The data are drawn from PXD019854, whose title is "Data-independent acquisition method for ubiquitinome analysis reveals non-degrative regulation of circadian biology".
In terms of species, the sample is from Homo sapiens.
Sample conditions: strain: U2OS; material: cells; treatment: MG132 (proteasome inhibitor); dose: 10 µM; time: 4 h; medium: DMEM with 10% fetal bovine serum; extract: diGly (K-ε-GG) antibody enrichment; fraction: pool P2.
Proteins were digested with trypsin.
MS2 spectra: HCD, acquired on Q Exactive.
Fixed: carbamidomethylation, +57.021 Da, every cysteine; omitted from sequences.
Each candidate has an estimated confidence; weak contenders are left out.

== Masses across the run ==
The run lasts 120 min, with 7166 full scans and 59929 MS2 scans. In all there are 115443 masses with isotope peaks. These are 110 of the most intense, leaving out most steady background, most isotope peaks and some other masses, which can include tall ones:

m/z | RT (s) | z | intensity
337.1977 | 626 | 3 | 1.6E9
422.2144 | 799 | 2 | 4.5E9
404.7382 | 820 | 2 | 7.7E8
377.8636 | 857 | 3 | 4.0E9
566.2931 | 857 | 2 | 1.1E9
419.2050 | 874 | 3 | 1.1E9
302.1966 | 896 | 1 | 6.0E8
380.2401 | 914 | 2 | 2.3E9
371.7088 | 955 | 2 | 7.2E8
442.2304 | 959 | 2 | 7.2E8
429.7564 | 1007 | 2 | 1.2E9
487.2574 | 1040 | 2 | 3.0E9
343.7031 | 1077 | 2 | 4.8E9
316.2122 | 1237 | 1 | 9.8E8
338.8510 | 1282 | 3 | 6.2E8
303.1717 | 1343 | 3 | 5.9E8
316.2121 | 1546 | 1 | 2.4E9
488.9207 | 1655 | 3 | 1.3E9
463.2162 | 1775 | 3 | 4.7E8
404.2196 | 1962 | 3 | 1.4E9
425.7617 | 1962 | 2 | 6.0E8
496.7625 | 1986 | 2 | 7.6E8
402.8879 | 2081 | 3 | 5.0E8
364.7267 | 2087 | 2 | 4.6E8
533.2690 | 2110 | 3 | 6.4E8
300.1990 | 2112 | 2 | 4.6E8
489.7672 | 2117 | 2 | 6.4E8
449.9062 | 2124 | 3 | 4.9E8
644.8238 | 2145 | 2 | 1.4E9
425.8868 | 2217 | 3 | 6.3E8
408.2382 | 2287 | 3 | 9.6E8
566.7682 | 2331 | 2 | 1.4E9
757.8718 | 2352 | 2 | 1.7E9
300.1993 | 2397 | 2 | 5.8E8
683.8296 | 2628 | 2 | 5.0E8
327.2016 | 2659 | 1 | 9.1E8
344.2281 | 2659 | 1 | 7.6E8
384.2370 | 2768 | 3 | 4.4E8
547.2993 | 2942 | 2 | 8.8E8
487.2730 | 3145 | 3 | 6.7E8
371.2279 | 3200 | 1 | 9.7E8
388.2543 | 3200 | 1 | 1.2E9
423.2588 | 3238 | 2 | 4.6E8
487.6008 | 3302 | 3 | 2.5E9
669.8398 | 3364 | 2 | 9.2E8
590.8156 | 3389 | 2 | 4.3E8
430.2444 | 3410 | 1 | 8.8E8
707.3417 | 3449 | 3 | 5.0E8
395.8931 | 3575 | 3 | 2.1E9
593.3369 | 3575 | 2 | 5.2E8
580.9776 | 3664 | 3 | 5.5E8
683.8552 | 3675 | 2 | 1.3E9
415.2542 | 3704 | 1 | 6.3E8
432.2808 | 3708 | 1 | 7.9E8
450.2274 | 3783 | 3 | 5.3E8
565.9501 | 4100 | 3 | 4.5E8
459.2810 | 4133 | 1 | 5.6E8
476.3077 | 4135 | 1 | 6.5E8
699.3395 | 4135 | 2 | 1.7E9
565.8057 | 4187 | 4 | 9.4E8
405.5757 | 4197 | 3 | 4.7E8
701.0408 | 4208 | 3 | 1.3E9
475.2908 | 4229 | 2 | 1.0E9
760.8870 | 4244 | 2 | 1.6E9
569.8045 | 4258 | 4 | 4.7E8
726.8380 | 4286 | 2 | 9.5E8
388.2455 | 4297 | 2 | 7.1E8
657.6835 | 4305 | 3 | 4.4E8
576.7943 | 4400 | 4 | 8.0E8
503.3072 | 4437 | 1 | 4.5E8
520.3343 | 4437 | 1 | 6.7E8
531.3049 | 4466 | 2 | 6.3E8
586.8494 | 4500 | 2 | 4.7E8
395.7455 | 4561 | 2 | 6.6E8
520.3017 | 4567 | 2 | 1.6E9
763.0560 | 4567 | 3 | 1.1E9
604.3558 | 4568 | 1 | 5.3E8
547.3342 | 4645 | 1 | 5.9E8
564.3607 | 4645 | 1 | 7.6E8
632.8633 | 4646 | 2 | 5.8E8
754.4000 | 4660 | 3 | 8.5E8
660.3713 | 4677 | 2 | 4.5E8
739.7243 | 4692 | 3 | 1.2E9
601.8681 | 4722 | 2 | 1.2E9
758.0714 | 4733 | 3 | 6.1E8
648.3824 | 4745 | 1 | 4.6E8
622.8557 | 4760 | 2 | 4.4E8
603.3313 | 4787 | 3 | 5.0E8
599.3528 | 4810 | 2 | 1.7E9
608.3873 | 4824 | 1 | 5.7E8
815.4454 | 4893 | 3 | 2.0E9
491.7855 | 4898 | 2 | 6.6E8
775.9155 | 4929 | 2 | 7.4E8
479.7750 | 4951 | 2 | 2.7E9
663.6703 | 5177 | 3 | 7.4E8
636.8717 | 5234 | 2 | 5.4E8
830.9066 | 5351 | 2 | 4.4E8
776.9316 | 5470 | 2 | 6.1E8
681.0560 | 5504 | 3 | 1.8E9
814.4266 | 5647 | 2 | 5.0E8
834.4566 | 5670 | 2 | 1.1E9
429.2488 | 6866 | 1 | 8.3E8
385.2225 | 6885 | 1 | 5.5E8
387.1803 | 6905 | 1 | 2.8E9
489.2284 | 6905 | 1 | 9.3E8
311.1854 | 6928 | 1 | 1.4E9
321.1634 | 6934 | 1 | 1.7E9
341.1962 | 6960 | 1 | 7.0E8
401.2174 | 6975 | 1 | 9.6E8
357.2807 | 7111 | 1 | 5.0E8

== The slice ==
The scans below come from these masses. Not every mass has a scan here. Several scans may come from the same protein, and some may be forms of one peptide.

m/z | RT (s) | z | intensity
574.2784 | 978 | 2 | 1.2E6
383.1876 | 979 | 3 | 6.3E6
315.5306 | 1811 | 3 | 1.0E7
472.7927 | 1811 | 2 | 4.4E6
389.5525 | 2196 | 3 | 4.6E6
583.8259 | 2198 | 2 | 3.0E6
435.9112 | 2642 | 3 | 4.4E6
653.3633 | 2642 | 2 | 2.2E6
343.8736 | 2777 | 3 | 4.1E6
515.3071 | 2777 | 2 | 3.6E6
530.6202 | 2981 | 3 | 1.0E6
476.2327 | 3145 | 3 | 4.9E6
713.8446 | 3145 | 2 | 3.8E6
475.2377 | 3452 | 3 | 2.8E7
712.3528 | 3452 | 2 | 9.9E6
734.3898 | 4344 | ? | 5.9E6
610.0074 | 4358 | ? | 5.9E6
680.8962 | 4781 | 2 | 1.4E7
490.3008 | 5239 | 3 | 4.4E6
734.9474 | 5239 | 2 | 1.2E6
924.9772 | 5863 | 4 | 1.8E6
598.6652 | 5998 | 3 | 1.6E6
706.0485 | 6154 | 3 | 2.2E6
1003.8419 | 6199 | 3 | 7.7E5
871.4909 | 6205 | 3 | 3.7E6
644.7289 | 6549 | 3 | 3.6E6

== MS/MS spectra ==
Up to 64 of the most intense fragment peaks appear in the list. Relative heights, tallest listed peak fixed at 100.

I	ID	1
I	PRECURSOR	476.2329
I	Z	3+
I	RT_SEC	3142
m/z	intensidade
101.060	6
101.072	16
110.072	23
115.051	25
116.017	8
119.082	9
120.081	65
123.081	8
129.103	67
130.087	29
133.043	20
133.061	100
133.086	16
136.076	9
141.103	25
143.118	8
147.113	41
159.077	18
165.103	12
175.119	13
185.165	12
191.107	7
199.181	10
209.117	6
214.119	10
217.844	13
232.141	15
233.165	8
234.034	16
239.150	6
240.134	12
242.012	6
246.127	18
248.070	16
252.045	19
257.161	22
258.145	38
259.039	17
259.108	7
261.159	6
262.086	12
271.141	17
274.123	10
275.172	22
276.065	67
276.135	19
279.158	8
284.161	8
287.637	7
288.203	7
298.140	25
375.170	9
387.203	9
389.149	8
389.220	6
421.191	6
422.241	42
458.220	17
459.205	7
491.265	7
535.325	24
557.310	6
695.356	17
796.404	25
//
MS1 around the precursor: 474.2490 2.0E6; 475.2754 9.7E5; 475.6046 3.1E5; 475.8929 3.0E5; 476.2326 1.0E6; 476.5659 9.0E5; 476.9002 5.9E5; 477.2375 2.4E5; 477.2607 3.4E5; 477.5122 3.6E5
Top candidate: DCLK(gg)TCLFQK, probability 99%
What each peak is: y1 = 147.11, y2 = 275.17, y3 = 422.24, y4 = 535.33, y5 = 695.36, y6 = 796.40, b2 = 276.07, b3 = 389.15, y1-H2O = 129.10, y1-NH3 = 130.09, y2-H2O = 257.16, y2-NH3 = 258.15, a2 = 248.07, internal-TCL = 375.17, internal-LFQ = 389.22, internal-CLF = 421.19, Imm-Q = 101.07, Imm-F = 120.08, Imm-C(cam) = 133.04

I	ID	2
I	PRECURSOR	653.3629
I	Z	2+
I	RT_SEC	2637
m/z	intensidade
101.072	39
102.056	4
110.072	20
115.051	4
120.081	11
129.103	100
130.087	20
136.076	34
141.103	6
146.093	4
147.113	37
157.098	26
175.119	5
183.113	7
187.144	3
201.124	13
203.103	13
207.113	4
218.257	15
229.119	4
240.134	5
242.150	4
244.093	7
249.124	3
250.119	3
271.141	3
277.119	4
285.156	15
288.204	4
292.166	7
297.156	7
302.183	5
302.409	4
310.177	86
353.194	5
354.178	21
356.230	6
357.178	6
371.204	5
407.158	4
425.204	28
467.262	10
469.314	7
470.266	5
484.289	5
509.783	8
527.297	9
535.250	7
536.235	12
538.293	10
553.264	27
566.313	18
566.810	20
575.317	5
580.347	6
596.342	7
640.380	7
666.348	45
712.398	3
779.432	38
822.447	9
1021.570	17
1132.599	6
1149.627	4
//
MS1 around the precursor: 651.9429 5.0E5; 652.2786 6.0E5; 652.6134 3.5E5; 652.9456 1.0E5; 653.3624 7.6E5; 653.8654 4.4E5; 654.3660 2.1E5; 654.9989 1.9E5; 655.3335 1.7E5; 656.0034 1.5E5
Top candidate: GVQK(gg)ILQDYK, probability 99%
What each peak is: y1 = 147.11, y2 = 310.18, y3 = 425.20, y4 = 553.26, y5 = 666.35, y6 = 779.43, y7 = 1021.57, y8 = 1149.63, y8²⁺ = 575.32, b2 = 157.10, b3 = 285.16, b4 = 527.30, b5 = 640.38, y1-NH3 = 130.09, y2-H2O = 292.17, y4-H2O = 535.25, y4-NH3 = 536.24, y8-NH3 = 1132.60, y8-H2O²⁺ = 566.31, y8-NH3²⁺ = 566.81, a2 = 129.10, internal-LQ = 242.15, internal-QD = 244.09, internal-K(gg)I = 356.23, internal-LQD = 357.18, internal-QK(gg) = 371.20, internal-QDY = 407.16, internal-K(gg)IL = 469.31, internal-ILQD = 470.27, internal-QK(gg)I = 484.29, Imm-Q = 101.07, Imm-Y = 136.08

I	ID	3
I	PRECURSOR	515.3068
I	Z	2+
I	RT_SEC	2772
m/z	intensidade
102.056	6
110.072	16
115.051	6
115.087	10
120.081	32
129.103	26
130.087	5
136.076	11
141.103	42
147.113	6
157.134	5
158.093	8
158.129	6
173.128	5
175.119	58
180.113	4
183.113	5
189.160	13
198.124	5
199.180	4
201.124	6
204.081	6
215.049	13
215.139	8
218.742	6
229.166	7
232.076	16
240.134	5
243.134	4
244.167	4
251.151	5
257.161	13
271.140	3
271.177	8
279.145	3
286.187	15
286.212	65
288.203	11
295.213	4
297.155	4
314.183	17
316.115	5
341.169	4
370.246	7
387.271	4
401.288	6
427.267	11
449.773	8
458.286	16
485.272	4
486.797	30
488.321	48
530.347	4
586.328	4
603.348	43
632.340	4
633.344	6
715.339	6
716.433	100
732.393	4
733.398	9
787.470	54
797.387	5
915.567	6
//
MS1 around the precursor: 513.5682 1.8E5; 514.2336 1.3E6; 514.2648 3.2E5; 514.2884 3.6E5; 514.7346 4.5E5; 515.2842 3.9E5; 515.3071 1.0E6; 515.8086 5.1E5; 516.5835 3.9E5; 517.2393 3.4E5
Top candidate: K(gg)ALDSILR, probability 99%
What each peak is: y1 = 175.12, y2 = 288.20, y3 = 401.29, y4 = 488.32, y5 = 603.35, y6 = 716.43, y7 = 787.47, b2 = 314.18, b3 = 427.27, y1-NH3 = 158.09, y2-NH3 = 271.18, b2-NH3 = 297.16, a2 = 286.19, internal-SI-CO = 173.13, internal-SI-H2O = 183.11, internal-SI = 201.12

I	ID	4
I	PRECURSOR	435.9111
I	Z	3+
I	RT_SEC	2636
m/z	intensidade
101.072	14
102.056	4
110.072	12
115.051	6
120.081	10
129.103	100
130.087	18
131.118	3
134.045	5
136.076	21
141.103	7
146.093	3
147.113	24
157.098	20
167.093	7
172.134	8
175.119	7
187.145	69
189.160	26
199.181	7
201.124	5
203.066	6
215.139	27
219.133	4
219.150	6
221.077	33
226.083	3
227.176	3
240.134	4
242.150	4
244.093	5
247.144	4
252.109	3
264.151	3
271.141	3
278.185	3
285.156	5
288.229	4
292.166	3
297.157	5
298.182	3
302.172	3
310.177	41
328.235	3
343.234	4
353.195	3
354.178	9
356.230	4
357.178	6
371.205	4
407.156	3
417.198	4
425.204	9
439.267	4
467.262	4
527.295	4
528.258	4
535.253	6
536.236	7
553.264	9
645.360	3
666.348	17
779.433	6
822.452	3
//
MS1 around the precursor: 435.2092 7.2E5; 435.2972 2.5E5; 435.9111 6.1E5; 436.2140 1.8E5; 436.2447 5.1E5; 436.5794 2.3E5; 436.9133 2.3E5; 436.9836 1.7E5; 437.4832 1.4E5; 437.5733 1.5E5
Same neutral mass as scan 2, in a different charge state and at about the same time. Recurring here: that scan's b3, b4, y1, y2, y3, y4, y5 and y6.
Top candidate: GVQK(gg)ILQDYK, probability 99%
What each peak is: y1 = 147.11, y2 = 310.18, y3 = 425.20, y4 = 553.26, y5 = 666.35, y6 = 779.43, b2 = 157.10, b3 = 285.16, b4 = 527.30, b4²⁺ = 264.15, y1-NH3 = 130.09, y2-H2O = 292.17, y4-H2O = 535.25, y4-NH3 = 536.24, a2 = 129.10, internal-IL-CO = 199.18, internal-IL = 227.18, internal-LQ = 242.15, internal-QD = 244.09, internal-K(gg)I-CO = 328.24, internal-K(gg)I = 356.23, internal-LQD = 357.18, internal-QK(gg) = 371.21, internal-QDY = 407.16, Imm-Q = 101.07, Imm-Y = 136.08

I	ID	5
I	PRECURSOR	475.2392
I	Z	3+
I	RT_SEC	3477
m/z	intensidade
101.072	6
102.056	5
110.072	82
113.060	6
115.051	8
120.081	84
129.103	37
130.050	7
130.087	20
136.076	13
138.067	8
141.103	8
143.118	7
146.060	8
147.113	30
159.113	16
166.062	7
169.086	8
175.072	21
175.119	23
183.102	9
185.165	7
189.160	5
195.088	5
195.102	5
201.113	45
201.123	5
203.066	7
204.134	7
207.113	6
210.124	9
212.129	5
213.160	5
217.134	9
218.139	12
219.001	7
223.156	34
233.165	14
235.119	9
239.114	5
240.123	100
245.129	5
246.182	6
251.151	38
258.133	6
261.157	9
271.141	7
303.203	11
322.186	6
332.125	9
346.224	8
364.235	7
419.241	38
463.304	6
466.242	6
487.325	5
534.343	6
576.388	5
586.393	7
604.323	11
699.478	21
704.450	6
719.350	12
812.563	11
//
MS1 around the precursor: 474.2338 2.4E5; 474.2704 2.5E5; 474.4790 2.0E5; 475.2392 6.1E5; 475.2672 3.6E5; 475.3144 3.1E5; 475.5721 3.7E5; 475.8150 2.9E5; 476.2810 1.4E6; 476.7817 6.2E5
Top candidate: DSFLK(gg)DGQPFR, probability 99%
What each peak is: y1 = 175.12, y2 = 322.19, y3 = 419.24, y3²⁺ = 210.12, y5 = 604.32, y6 = 719.35, b2 = 203.07, b3-H2O = 332.13, a2 = 175.07, Imm-Q = 101.07, Imm-F = 120.08
Probably mixed in: HLIVAIGVK, charge 2, m/z 475.31; its peaks: y1 = 147.11, y2 = 246.18, b2 = 251.15, y3 = 303.20, b3 = 364.24, b4 = 463.30, y5 = 487.33, b5 = 534.34, y6 = 586.39, y7 = 699.48, b7 = 704.45, y8 = 812.56

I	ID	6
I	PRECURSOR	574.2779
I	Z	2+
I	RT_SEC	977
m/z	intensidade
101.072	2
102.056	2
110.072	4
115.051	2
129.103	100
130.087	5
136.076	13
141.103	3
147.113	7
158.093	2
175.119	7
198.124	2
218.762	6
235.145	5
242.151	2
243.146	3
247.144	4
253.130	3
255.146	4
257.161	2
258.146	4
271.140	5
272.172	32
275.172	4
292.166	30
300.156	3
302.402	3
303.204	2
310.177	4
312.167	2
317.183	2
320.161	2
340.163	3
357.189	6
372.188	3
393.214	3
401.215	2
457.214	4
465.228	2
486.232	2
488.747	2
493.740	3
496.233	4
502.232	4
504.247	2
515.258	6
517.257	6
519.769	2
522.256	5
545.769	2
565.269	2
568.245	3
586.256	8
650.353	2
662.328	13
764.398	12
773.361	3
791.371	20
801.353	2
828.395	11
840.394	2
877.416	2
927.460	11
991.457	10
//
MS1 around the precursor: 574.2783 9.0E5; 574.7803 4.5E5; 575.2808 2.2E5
Top candidate: NK(gg)EFNEPR, probability 99%
What each peak is: y1 = 175.12, y2 = 272.17, y3 = 401.22, y4 = 515.26, y5 = 662.33, y6 = 791.37, y7²⁺ = 517.26, b2 = 357.19, b3 = 486.23, y1-NH3 = 158.09, y2-NH3 = 255.15, y6-H2O = 773.36, b2-NH3 = 340.16, p-H2O²⁺ = 565.27, Imm-E = 102.06

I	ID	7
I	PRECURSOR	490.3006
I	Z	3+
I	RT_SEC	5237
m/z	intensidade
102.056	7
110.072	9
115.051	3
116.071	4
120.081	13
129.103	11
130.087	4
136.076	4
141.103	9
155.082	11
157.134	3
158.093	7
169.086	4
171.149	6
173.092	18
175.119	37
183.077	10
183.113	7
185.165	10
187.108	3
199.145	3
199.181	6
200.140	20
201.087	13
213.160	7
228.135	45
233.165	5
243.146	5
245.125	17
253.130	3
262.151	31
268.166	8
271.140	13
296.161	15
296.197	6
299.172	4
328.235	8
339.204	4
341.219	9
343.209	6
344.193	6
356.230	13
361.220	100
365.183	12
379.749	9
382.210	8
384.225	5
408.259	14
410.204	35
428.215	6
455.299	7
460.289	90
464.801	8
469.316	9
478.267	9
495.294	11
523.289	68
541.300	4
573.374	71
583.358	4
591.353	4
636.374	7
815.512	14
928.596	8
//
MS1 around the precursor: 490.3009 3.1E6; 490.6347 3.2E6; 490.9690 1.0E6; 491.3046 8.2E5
Top candidate: EALNILK(gg)LVVSR, probability 99%
What each peak is: y1 = 175.12, y2 = 262.15, y3 = 361.22, y4 = 460.29, y5 = 573.37, y6 = 815.51, y6²⁺ = 408.26, y7 = 928.60, y7²⁺ = 464.80, b2 = 201.09, b4 = 428.22, b5 = 541.30, y1-NH3 = 158.09, y2-NH3 = 245.13, y3-H2O = 343.21, y3-NH3 = 344.19, b2-H2O = 183.08, b3-H2O = 296.16, b4-H2O = 410.20, b5-H2O = 523.29, b6-H2O = 636.37, a1 = 102.06, a2 = 173.09, internal-VV-CO = 171.15, internal-LV-CO = 185.17, internal-VS = 187.11, internal-VV = 199.15, internal-LN-CO = 200.14, internal-LV = 213.16, internal-LN = 228.14, internal-ALN = 299.17, internal-LK(gg)-CO = 328.24, internal-LNI = 341.22, internal-LK(gg) = 356.23, internal-K(gg)LV = 455.30, internal-ILK(gg) = 469.32, internal-NILK(gg) = 583.36

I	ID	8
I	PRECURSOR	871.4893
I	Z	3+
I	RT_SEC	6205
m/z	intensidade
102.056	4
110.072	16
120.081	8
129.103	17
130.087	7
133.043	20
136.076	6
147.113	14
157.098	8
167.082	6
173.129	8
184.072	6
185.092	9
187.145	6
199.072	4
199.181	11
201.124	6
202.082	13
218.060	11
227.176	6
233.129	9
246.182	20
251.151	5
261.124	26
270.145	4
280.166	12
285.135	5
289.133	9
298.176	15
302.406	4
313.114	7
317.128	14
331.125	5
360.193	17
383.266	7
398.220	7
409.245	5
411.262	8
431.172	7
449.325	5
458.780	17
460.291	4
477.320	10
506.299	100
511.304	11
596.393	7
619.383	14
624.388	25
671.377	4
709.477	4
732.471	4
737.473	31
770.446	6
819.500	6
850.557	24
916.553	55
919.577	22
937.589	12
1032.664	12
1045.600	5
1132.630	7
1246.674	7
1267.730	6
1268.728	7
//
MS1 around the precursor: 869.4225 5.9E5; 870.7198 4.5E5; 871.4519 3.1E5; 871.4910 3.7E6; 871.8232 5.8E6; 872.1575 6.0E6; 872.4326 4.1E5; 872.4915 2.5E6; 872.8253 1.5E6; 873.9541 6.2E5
Top candidate: IILHFLISICGVNSEPSLLPYVK, probability 99%
What each peak is: y1 = 147.11, y2 = 246.18, y3 = 409.25, y4 = 506.30, y5 = 619.38, y6 = 732.47, y7 = 819.50, y8 = 916.55, y8²⁺ = 458.78, y9 = 1045.60, y10 = 1132.63, y11 = 1246.67, b2 = 227.18, b4 = 477.32, b5 = 624.39, b6 = 737.47, b7 = 850.56, b8 = 937.59, b11 = 1267.73, y1-H2O = 129.10, y1-NH3 = 130.09, b8-H2O = 919.58, b8-H2O²⁺ = 460.29, b9-H2O = 1032.66, a2 = 199.18, a4 = 449.33, a5 = 596.39, a6 = 709.48, internal-GV = 157.10, internal-PS-H2O = 167.08, internal-IS-CO = 173.13, internal-NS-H2O = 184.07, internal-PS = 185.09, internal-IS = 201.12, internal-NS = 202.08, internal-CG = 218.06, internal-PY-CO = 233.13, internal-LH = 251.15, internal-PY = 261.12, internal-PSL-H2O = 280.17, internal-HF = 285.14, internal-PSL = 298.18, internal-NSE-H2O = 313.11, internal-CGV = 317.13, internal-NSE = 331.13, internal-PYV = 360.19, internal-LHF = 398.22, internal-PSLL = 411.26, internal-CGVN = 431.17, internal-ILHF = 511.30, internal-PSLLPY = 671.38, Imm-E = 102.06, Imm-H = 110.07, Imm-F = 120.08, Imm-C(cam) = 133.04, Imm-Y = 136.08, b11 13C = 1268.73

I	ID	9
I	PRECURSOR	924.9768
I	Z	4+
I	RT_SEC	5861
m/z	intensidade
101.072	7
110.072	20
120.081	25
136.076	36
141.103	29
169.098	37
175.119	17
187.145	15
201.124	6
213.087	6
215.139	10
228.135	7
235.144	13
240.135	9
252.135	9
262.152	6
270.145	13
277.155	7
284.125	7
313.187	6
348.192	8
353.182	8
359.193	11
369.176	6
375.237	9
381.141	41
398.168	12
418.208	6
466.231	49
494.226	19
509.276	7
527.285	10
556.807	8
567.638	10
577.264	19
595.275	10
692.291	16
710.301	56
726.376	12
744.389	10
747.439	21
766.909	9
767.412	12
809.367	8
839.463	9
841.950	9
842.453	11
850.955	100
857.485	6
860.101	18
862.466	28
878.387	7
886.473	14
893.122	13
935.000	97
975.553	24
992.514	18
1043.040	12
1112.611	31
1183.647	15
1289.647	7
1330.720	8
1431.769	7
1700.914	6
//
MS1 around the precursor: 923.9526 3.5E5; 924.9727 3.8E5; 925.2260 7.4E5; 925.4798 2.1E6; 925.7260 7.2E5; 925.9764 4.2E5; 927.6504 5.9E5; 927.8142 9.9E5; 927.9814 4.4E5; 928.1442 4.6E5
Top candidate: unassigned

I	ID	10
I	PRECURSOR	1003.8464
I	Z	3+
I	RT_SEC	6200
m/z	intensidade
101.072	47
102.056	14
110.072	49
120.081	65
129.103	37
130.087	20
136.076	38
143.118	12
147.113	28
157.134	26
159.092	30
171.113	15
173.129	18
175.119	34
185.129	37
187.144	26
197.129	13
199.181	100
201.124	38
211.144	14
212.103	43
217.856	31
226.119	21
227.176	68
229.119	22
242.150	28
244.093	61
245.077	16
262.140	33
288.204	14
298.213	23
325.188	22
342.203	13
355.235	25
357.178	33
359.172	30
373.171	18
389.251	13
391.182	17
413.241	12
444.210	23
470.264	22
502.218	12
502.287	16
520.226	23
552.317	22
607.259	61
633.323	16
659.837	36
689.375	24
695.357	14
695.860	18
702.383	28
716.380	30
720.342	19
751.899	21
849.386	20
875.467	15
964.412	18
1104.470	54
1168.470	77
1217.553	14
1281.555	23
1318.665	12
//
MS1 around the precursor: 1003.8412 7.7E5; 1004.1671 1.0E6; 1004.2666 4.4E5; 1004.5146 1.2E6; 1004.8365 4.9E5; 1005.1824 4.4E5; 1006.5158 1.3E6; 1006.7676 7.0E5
Top candidate: ILQDYK(gg)SLQDIIAILGM(ox)DELSEEDK, probability 90%
What each peak is: y1 = 147.11, y2 = 262.14, y3 = 391.18, y4 = 520.23, y5 = 607.26, y6 = 720.34, y7 = 849.39, y8 = 964.41, y10 = 1168.47, y11 = 1281.56, b2 = 227.18, b3 = 355.24, b4 = 470.26, b5 = 633.32, b6 = 875.47, b10 = 1318.67, b10²⁺ = 659.84, b11²⁺ = 716.38, y1-H2O = 129.10, y1-NH3 = 130.09, y3-H2O = 373.17, y4-H2O = 502.22, y10-CH4SO = 1104.47, y11-CH4SO = 1217.55, a2 = 199.18, internal-LG-CO = 143.12, internal-IA-CO = 157.13, internal-LG = 171.11, internal-SL-CO = 173.13, internal-IA = 185.13, internal-SL = 201.12, internal-DI = 229.12, internal-LQ = 242.15, internal-QD = 244.09, internal-DE = 245.08, internal-IIA = 298.21, internal-DII = 342.20, internal-LQD = 357.18, internal-DIIA = 413.24, internal-SLQD = 444.21, Imm-Q = 101.07, Imm-E = 102.06, Imm-Y = 136.08

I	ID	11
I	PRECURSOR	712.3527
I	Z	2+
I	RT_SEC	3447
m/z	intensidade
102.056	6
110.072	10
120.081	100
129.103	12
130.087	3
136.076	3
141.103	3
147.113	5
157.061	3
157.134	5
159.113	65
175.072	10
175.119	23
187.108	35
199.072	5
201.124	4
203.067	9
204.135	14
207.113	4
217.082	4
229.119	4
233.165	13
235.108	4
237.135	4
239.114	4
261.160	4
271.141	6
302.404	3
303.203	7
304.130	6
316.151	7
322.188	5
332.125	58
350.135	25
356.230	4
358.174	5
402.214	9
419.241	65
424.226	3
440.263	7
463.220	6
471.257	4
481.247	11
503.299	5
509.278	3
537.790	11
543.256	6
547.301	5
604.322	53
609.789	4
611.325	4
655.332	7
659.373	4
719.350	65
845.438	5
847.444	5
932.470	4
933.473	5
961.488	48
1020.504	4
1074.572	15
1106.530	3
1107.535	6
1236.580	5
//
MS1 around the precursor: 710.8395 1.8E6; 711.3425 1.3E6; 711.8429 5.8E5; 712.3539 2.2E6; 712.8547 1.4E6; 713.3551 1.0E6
Same neutral mass as scan 5, in a different charge state. Shared peaks include scan 5's b2, y1, y2, y3, y5 and y6.
Top candidate: DSFLK(gg)DGQPFR, probability 99%
What each peak is: y1 = 175.12, y2 = 322.19, y3 = 419.24, y4 = 547.30, y5 = 604.32, y6 = 719.35, y7 = 961.49, y7²⁺ = 481.25, y8 = 1074.57, y8²⁺ = 537.79, y9²⁺ = 611.33, b2 = 203.07, b3 = 350.14, b4 = 463.22, y3-NH3 = 402.21, b3-H2O = 332.13, b9-NH3²⁺ = 543.26, a2 = 175.07, internal-SF-CO = 207.11, internal-FL-CO = 233.17, internal-SF = 235.11, internal-FL = 261.16, internal-LK(gg) = 356.23, internal-K(gg)D = 358.17, internal-LK(gg)D = 471.26, internal-FLK(gg) = 503.30, Imm-F = 120.08

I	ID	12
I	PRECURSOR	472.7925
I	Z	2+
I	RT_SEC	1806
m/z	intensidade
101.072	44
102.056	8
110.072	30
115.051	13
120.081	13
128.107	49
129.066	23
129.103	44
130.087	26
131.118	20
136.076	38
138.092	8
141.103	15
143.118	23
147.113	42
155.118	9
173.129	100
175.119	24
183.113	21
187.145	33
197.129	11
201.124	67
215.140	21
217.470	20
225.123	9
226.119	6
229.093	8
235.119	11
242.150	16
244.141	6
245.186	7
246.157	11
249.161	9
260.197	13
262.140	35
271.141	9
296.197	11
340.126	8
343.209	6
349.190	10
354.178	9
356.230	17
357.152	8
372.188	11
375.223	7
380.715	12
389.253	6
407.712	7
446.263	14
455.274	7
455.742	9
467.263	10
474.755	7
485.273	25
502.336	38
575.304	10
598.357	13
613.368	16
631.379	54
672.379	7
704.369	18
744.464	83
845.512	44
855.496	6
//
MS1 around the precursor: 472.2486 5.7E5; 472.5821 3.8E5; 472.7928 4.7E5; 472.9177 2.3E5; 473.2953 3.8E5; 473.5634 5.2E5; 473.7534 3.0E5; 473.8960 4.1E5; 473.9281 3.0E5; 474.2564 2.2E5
Top candidate: VTLEK(gg)LK, probability 98%
What each peak is: y1 = 147.11, y2 = 260.20, y3 = 502.34, y4 = 631.38, y5 = 744.46, y6 = 845.51, b2 = 201.12, y1-H2O = 129.10, y1-NH3 = 130.09, y4-H2O = 613.37, b2-H2O = 183.11, b3-H2O = 296.20, a2 = 173.13, internal-LEK(gg)-H2O = 467.26, internal-LEK(gg) = 485.27, internal-LEK(gg)L = 598.36, Imm-E = 102.06

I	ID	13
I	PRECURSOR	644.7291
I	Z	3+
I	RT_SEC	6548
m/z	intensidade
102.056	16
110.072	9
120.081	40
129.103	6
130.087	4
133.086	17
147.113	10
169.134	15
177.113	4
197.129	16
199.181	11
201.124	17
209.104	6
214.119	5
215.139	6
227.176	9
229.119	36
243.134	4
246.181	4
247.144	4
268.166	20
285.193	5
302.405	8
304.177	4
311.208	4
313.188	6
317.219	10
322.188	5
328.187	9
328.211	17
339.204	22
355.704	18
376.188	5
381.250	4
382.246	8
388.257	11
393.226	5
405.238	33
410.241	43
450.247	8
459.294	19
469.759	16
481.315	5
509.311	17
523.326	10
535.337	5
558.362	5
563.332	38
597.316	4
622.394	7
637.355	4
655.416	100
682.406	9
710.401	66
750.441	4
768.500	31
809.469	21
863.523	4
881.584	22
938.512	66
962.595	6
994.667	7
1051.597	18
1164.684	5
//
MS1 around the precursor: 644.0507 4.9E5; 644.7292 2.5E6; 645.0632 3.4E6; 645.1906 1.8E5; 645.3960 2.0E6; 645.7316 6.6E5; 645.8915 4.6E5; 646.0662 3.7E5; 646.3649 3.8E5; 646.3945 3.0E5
Top candidate: HALAGLFVEILIPVAAAVK, probability 99%
What each peak is: y1 = 147.11, y2 = 246.18, y3 = 317.22, y4 = 388.26, y5 = 459.29, y6 = 558.36, y7 = 655.42, y7²⁺ = 328.21, y8 = 768.50, y9 = 881.58, y10 = 994.67, b2 = 209.10, b3 = 322.19, b4 = 393.23, b5 = 450.25, b6 = 563.33, b7 = 710.40, b7²⁺ = 355.70, b8 = 809.47, b8²⁺ = 405.24, b9 = 938.51, b9²⁺ = 469.76, b10 = 1051.60, b11 = 1164.68, y1-H2O = 129.10, y1-NH3 = 130.09, b3-H2O = 304.18, a6 = 535.34, a7 = 682.41, internal-PV-CO = 169.13, internal-PV = 197.13, internal-IL-CO = 199.18, internal-VE-CO = 201.12, internal-AAA = 214.12, internal-EI-CO = 215.14, internal-IL = 227.18, internal-VE = 229.12, internal-EI = 243.13, internal-FV = 247.14, internal-PVA = 268.17, internal-ALAG = 313.19, internal-PVAA = 339.20, internal-FVE = 376.19, internal-IPVA = 381.25, internal-PVAAA = 410.24, internal-PVAAAV = 509.31, Imm-E = 102.06, Imm-H = 110.07, Imm-F = 120.08

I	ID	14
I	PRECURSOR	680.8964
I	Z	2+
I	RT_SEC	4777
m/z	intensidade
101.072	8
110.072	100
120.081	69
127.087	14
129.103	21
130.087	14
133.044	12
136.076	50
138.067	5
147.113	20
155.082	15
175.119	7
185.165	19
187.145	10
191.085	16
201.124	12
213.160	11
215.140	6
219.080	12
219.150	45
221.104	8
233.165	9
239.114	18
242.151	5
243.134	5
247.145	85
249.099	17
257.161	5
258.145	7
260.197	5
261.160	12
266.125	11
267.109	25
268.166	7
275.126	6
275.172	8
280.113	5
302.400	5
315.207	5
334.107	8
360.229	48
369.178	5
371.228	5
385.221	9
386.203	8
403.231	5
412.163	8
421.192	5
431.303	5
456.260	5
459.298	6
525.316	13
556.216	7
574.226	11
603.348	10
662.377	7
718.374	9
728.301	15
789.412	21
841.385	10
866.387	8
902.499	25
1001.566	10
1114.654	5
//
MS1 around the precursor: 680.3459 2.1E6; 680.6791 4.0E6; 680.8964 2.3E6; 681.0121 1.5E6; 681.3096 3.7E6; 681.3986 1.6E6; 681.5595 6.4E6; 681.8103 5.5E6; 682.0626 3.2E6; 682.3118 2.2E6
Top candidate: VFLVIADSLQQK, probability 99%
What each peak is: y1 = 147.11, y2 = 275.17, y3 = 403.23, y5 = 603.35, y6 = 718.37, y7 = 789.41, y8 = 902.50, y9 = 1001.57, y10 = 1114.65, b2 = 247.15, b3 = 360.23, b4 = 459.30, y1-H2O = 129.10, y1-NH3 = 130.09, y2-H2O = 257.16, y2-NH3 = 258.15, y3-H2O = 385.22, y3-NH3 = 386.20, a2 = 219.15, a4 = 431.30, internal-LV-CO = 185.17, internal-SL = 201.12, internal-LV = 213.16, internal-FL-CO = 233.17, internal-LQ = 242.15, internal-FL = 261.16, Imm-Q = 101.07, Imm-F = 120.08
Probably mixed in: HEYGSPGILEFFHHQLK, charge 3, m/z 680.34; its peaks: y2 = 260.20, b2 = 267.11, y4 = 525.32, b5 = 574.23, y5 = 662.38, b7 = 728.30, b8 = 841.39

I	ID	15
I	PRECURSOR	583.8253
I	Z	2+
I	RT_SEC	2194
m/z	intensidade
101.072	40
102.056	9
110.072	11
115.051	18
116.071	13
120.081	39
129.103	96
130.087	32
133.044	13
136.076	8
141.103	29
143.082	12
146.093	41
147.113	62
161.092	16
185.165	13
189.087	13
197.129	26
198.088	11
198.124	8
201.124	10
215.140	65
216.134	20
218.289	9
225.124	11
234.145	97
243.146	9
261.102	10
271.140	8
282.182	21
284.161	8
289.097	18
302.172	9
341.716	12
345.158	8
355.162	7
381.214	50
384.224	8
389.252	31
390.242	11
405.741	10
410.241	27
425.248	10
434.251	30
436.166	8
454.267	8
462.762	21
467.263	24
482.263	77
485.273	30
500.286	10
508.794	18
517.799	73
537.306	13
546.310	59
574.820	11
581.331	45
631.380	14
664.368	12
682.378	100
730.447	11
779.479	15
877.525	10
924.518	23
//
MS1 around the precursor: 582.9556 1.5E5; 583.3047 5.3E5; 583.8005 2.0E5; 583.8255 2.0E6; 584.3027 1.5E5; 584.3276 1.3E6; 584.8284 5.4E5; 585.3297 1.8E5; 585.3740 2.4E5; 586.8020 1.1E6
Top candidate: ELK(gg)TVTFSK, probability 99%
What each peak is: y1 = 147.11, y2 = 234.15, y3 = 381.21, y4 = 482.26, y5 = 581.33, y6 = 682.38, y7 = 924.52, y7²⁺ = 462.76, b3 = 485.27, y1-H2O = 129.10, y1-NH3 = 130.09, y2-H2O = 216.13, y6-H2O = 664.37, b2-H2O = 225.12, a1 = 102.06, a2 = 215.14, p-H2O²⁺ = 574.82, internal-TV = 201.12, internal-TVT-H2O = 284.16, internal-TVT = 302.17, Imm-F = 120.08

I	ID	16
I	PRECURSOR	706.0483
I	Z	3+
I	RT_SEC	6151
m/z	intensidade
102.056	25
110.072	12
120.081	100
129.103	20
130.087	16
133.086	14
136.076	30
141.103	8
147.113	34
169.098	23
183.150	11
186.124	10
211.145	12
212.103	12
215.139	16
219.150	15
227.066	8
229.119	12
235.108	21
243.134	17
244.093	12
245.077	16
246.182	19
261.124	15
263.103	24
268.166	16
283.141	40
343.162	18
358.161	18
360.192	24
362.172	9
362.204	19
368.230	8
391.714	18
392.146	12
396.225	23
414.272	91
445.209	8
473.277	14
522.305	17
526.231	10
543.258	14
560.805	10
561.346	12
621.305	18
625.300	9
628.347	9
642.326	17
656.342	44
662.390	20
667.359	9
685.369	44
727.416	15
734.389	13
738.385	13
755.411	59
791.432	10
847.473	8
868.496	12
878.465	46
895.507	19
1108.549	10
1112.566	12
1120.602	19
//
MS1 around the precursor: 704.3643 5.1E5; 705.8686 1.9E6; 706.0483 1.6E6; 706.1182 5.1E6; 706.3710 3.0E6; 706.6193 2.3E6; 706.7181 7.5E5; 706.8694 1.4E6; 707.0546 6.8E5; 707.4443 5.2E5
Top candidate: HSLALYPLITCLLCVSQK, probability 99%
What each peak is: y1 = 147.11, y3 = 362.20, y5 = 621.31, y6 = 734.39, y7 = 847.47, y9 = 1108.55, b5 = 522.31, b6 = 685.37, b7²⁺ = 391.71, b8 = 895.51, y1-H2O = 129.10, y1-NH3 = 130.09, b6-H2O = 667.36, Imm-H = 110.07, Imm-Y = 136.08

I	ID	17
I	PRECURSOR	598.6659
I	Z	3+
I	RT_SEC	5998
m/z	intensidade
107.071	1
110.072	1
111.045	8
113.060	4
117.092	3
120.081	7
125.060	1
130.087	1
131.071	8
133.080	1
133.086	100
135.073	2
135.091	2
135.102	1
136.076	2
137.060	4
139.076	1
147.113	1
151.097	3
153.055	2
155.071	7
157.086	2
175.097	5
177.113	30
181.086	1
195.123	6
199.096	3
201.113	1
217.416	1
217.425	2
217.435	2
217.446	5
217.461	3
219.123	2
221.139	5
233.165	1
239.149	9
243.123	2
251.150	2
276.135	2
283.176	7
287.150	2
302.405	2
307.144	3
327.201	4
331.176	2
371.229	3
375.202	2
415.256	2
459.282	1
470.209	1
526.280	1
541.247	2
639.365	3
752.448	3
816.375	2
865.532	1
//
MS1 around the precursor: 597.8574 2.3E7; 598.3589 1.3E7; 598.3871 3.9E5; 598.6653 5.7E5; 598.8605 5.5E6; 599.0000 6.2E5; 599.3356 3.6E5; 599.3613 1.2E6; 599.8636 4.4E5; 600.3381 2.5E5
Top candidate: LHFQLLLLFQAYCK, probability 90%
What each peak is: y1 = 147.11, y2 = 307.14, y3 = 470.21, y4 = 541.25, y6 = 816.38, b2 = 251.15, b4 = 526.28, b5 = 639.37, b6 = 752.45, b7 = 865.53, y1-NH3 = 130.09, Imm-H = 110.07, Imm-F = 120.08, Imm-Y = 136.08

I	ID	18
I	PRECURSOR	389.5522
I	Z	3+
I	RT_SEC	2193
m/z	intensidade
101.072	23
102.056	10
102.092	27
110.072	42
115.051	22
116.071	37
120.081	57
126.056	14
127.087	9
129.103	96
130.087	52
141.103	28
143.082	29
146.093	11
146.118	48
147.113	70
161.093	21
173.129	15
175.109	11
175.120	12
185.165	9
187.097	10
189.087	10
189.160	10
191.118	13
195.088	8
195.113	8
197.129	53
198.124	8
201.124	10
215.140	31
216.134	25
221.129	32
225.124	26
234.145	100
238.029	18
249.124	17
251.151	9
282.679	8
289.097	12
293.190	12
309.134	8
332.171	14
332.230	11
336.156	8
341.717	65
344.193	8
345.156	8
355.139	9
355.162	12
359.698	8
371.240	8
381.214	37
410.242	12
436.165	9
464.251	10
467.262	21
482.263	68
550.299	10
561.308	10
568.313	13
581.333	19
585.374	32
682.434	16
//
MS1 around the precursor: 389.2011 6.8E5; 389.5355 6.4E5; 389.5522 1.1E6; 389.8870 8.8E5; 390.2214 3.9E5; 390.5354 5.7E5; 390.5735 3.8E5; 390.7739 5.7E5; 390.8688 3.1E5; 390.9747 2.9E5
The same neutral mass as scan 15, at another charge and at about the same time. Shared peaks include scan 15's y1, y2, y3, y4 and y5.
Top candidate: ELK(gg)TVTFSK, probability 99%
What each peak is: y1 = 147.11, y2 = 234.15, y3 = 381.21, y4 = 482.26, y5 = 581.33, b7²⁺ = 467.26, y1-H2O = 129.10, y1-NH3 = 130.09, y2-H2O = 216.13, y4-H2O = 464.25, b2-H2O = 225.12, b4-H2O = 568.31, a1 = 102.06, a2 = 215.14, internal-TFS = 336.16, Imm-F = 120.08

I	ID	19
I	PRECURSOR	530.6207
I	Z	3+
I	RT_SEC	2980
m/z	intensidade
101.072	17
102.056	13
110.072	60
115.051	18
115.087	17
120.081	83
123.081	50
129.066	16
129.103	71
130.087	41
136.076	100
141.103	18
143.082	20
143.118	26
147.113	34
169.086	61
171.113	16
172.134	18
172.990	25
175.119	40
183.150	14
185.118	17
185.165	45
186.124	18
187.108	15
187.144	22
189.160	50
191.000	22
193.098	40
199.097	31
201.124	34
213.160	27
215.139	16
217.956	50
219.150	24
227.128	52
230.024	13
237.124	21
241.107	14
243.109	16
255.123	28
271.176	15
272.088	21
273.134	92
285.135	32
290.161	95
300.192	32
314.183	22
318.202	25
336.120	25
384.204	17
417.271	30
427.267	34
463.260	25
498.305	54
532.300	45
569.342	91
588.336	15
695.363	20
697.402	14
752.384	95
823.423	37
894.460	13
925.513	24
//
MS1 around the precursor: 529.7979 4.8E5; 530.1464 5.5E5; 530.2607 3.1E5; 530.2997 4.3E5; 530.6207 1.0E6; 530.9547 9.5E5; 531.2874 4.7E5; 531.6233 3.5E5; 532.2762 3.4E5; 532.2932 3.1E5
Top candidate: unknown

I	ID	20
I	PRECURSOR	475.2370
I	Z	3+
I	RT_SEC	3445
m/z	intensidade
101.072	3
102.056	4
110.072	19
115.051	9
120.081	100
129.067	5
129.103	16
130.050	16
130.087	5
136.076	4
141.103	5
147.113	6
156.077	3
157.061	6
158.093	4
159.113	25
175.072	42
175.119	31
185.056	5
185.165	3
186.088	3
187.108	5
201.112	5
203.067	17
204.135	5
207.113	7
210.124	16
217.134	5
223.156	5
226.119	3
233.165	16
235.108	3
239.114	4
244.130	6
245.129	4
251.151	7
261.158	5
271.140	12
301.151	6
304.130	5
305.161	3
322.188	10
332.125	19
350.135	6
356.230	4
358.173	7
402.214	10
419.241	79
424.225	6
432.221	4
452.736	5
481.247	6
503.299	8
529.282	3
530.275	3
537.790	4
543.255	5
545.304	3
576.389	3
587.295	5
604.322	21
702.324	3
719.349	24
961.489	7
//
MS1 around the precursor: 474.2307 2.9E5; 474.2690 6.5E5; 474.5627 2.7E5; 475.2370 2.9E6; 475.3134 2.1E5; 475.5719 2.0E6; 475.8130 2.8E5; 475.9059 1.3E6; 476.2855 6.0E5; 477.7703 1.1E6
The same neutral mass as scan 11, at another charge and at about the same time. The peaks in common include scan 11's y1, y2, y3, y5, y6, y7, y7²⁺ and y8²⁺.
Top candidate: DSFLK(gg)DGQPFR, probability 99%
What each peak is: y1 = 175.12, y2 = 322.19, y3 = 419.24, y3²⁺ = 210.12, y5 = 604.32, y6 = 719.35, y7 = 961.49, y7²⁺ = 481.25, y8²⁺ = 537.79, b2 = 203.07, b3 = 350.14, y1-NH3 = 158.09, y2-NH3 = 305.16, y3-NH3 = 402.21, y4-NH3 = 530.28, y5-NH3 = 587.30, y6-NH3 = 702.32, b2-H2O = 185.06, b3-H2O = 332.13, b9-NH3²⁺ = 543.26, a2 = 175.07, internal-GQ = 186.09, internal-SF-CO = 207.11, internal-PF-CO = 217.13, internal-QP = 226.12, internal-FL-CO = 233.17, internal-SF = 235.11, internal-PF = 245.13, internal-FL = 261.16, internal-LK(gg) = 356.23, internal-K(gg)D = 358.17, internal-FLK(gg) = 503.30, Imm-Q = 101.07, Imm-F = 120.08

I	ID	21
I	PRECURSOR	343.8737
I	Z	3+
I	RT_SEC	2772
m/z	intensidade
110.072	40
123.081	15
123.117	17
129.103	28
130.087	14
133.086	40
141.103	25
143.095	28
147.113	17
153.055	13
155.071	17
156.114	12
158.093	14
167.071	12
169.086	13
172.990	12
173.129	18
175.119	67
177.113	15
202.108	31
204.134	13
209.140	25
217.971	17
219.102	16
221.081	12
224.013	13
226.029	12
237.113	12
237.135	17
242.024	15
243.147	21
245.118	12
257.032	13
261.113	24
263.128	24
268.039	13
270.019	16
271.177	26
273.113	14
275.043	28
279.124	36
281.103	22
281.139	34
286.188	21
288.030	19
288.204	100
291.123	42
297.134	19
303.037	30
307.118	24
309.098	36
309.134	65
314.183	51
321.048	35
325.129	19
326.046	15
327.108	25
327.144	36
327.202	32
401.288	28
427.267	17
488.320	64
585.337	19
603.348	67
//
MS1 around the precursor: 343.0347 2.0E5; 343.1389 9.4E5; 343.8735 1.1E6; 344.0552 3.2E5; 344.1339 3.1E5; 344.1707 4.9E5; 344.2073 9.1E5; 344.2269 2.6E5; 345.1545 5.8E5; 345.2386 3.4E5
The same neutral mass as scan 3, in a different charge state and at about the same time. Shared peaks include that scan's b2, b3, y1, y2, y3, y4 and y5.
Top candidate: K(gg)ALDSILR, probability 99%
What each peak is: y1 = 175.12, y2 = 288.20, y3 = 401.29, y4 = 488.32, y5 = 603.35, b2 = 314.18, b3 = 427.27, y1-NH3 = 158.09, y2-NH3 = 271.18, y5-H2O = 585.34, a2 = 286.19

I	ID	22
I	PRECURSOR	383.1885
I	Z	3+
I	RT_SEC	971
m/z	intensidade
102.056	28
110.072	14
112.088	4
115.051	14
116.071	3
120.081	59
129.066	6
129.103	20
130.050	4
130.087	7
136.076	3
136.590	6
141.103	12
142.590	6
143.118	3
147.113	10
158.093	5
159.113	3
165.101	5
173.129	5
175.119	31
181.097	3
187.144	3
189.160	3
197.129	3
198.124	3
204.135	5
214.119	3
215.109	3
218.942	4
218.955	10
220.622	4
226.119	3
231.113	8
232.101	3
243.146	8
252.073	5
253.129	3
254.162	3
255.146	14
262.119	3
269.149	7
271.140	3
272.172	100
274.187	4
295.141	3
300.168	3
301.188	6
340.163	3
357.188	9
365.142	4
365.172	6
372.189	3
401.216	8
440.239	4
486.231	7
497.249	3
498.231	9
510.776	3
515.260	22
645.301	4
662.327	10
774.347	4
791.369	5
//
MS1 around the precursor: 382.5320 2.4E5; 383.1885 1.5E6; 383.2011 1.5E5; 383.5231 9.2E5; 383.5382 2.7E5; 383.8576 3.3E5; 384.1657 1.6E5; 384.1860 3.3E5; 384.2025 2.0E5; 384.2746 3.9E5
Same neutral mass as scan 6, in a different charge state and at about the same time. Shared peaks include scan 6's b2, b3, y1, y2, y3, y4, y5 and y6.
Top candidate: NK(gg)EFNEPR, probability 99%
What each peak is: y1 = 175.12, y2 = 272.17, y2²⁺ = 136.59, y3 = 401.22, y4 = 515.26, y5 = 662.33, y6 = 791.37, b2 = 357.19, b3 = 486.23, y1-NH3 = 158.09, y2-H2O = 254.16, y2-NH3 = 255.15, y4-H2O = 497.25, y4-NH3 = 498.23, y5-NH3 = 645.30, y6-NH3 = 774.35, b2-NH3 = 340.16, b5-H2O²⁺ = 365.17, internal-FN = 262.12, internal-K(gg)E = 372.19, Imm-E = 102.06, Imm-R-NH3 = 112.09, Imm-F = 120.08

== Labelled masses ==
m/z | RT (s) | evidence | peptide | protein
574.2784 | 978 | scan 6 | NK(gg)EFNEPR | FRYL
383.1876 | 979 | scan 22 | NK(gg)EFNEPR | FRYL
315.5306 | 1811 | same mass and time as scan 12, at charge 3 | VTLEK(gg)LK | GLB1
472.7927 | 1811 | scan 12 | VTLEK(gg)LK | GLB1
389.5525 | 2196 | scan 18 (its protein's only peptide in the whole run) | ELK(gg)TVTFSK | ECH1 (rests on one peptide)
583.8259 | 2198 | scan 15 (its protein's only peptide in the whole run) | ELK(gg)TVTFSK | ECH1 (rests on one peptide)
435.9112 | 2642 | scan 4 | GVQK(gg)ILQDYK | ATP5F1B
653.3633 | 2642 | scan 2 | GVQK(gg)ILQDYK | ATP5F1B
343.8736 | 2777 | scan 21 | K(gg)ALDSILR | FRYL
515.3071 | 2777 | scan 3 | K(gg)ALDSILR | FRYL
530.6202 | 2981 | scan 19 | no label | -
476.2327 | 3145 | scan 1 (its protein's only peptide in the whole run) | DCLK(gg)TCLFQK | LDB1 (or a close relative) (rests on one peptide)
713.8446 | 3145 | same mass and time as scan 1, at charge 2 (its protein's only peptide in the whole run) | DCLK(gg)TCLFQK | LDB1 (or a close relative) (rests on one peptide)
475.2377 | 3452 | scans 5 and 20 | DSFLK(gg)DGQPFR | GLB1
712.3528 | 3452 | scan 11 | DSFLK(gg)DGQPFR | GLB1
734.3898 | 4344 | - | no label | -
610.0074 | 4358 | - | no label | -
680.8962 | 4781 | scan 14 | VFLVIADSLQQK | FRYL
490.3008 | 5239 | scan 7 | EALNILK(gg)LVVSR | FRYL (or a close relative)
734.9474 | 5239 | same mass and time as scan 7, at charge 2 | EALNILK(gg)LVVSR | FRYL (or a close relative)
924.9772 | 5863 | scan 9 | no label | -
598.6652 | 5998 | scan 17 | LHFQLLLLFQAYCK | FRYL
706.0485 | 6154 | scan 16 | HSLALYPLITCLLCVSQK | FRYL
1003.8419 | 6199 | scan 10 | ILQDYK(gg)SLQDIIAILGM(ox)DELSEEDK | ATP5F1B
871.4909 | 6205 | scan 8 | IILHFLISICGVNSEPSLLPYVK | FRYL
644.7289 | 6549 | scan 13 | HALAGLFVEILIPVAAAVK | FRYL

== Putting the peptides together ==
- Scans 2, 4 and 10: 2 peptides of ATP synthase F(1) complex subunit beta, mitochondrial (ATP5F1B, P06576). These scans cover residues 423-451 of its 529 residues.
- Scans 3, 6, 7, 8, 13, 14, 16, 17, 21 and 22: 8 peptides of Protein furry homolog-like (FRYL, O94915). These scans cover residues 263-281, 309-326, 453-464, 513-520, 1402-1424, 1669-1676, 2241-2252 and 2838-2851 of its 3013 residues. 1 of the peptides could also come from a close relative.
- Scans 5, 11, 12 and 20: 2 peptides of Beta-galactosidase (GLB1, P16278). These scans cover residues 39-49 and 377-383 of its 677 residues.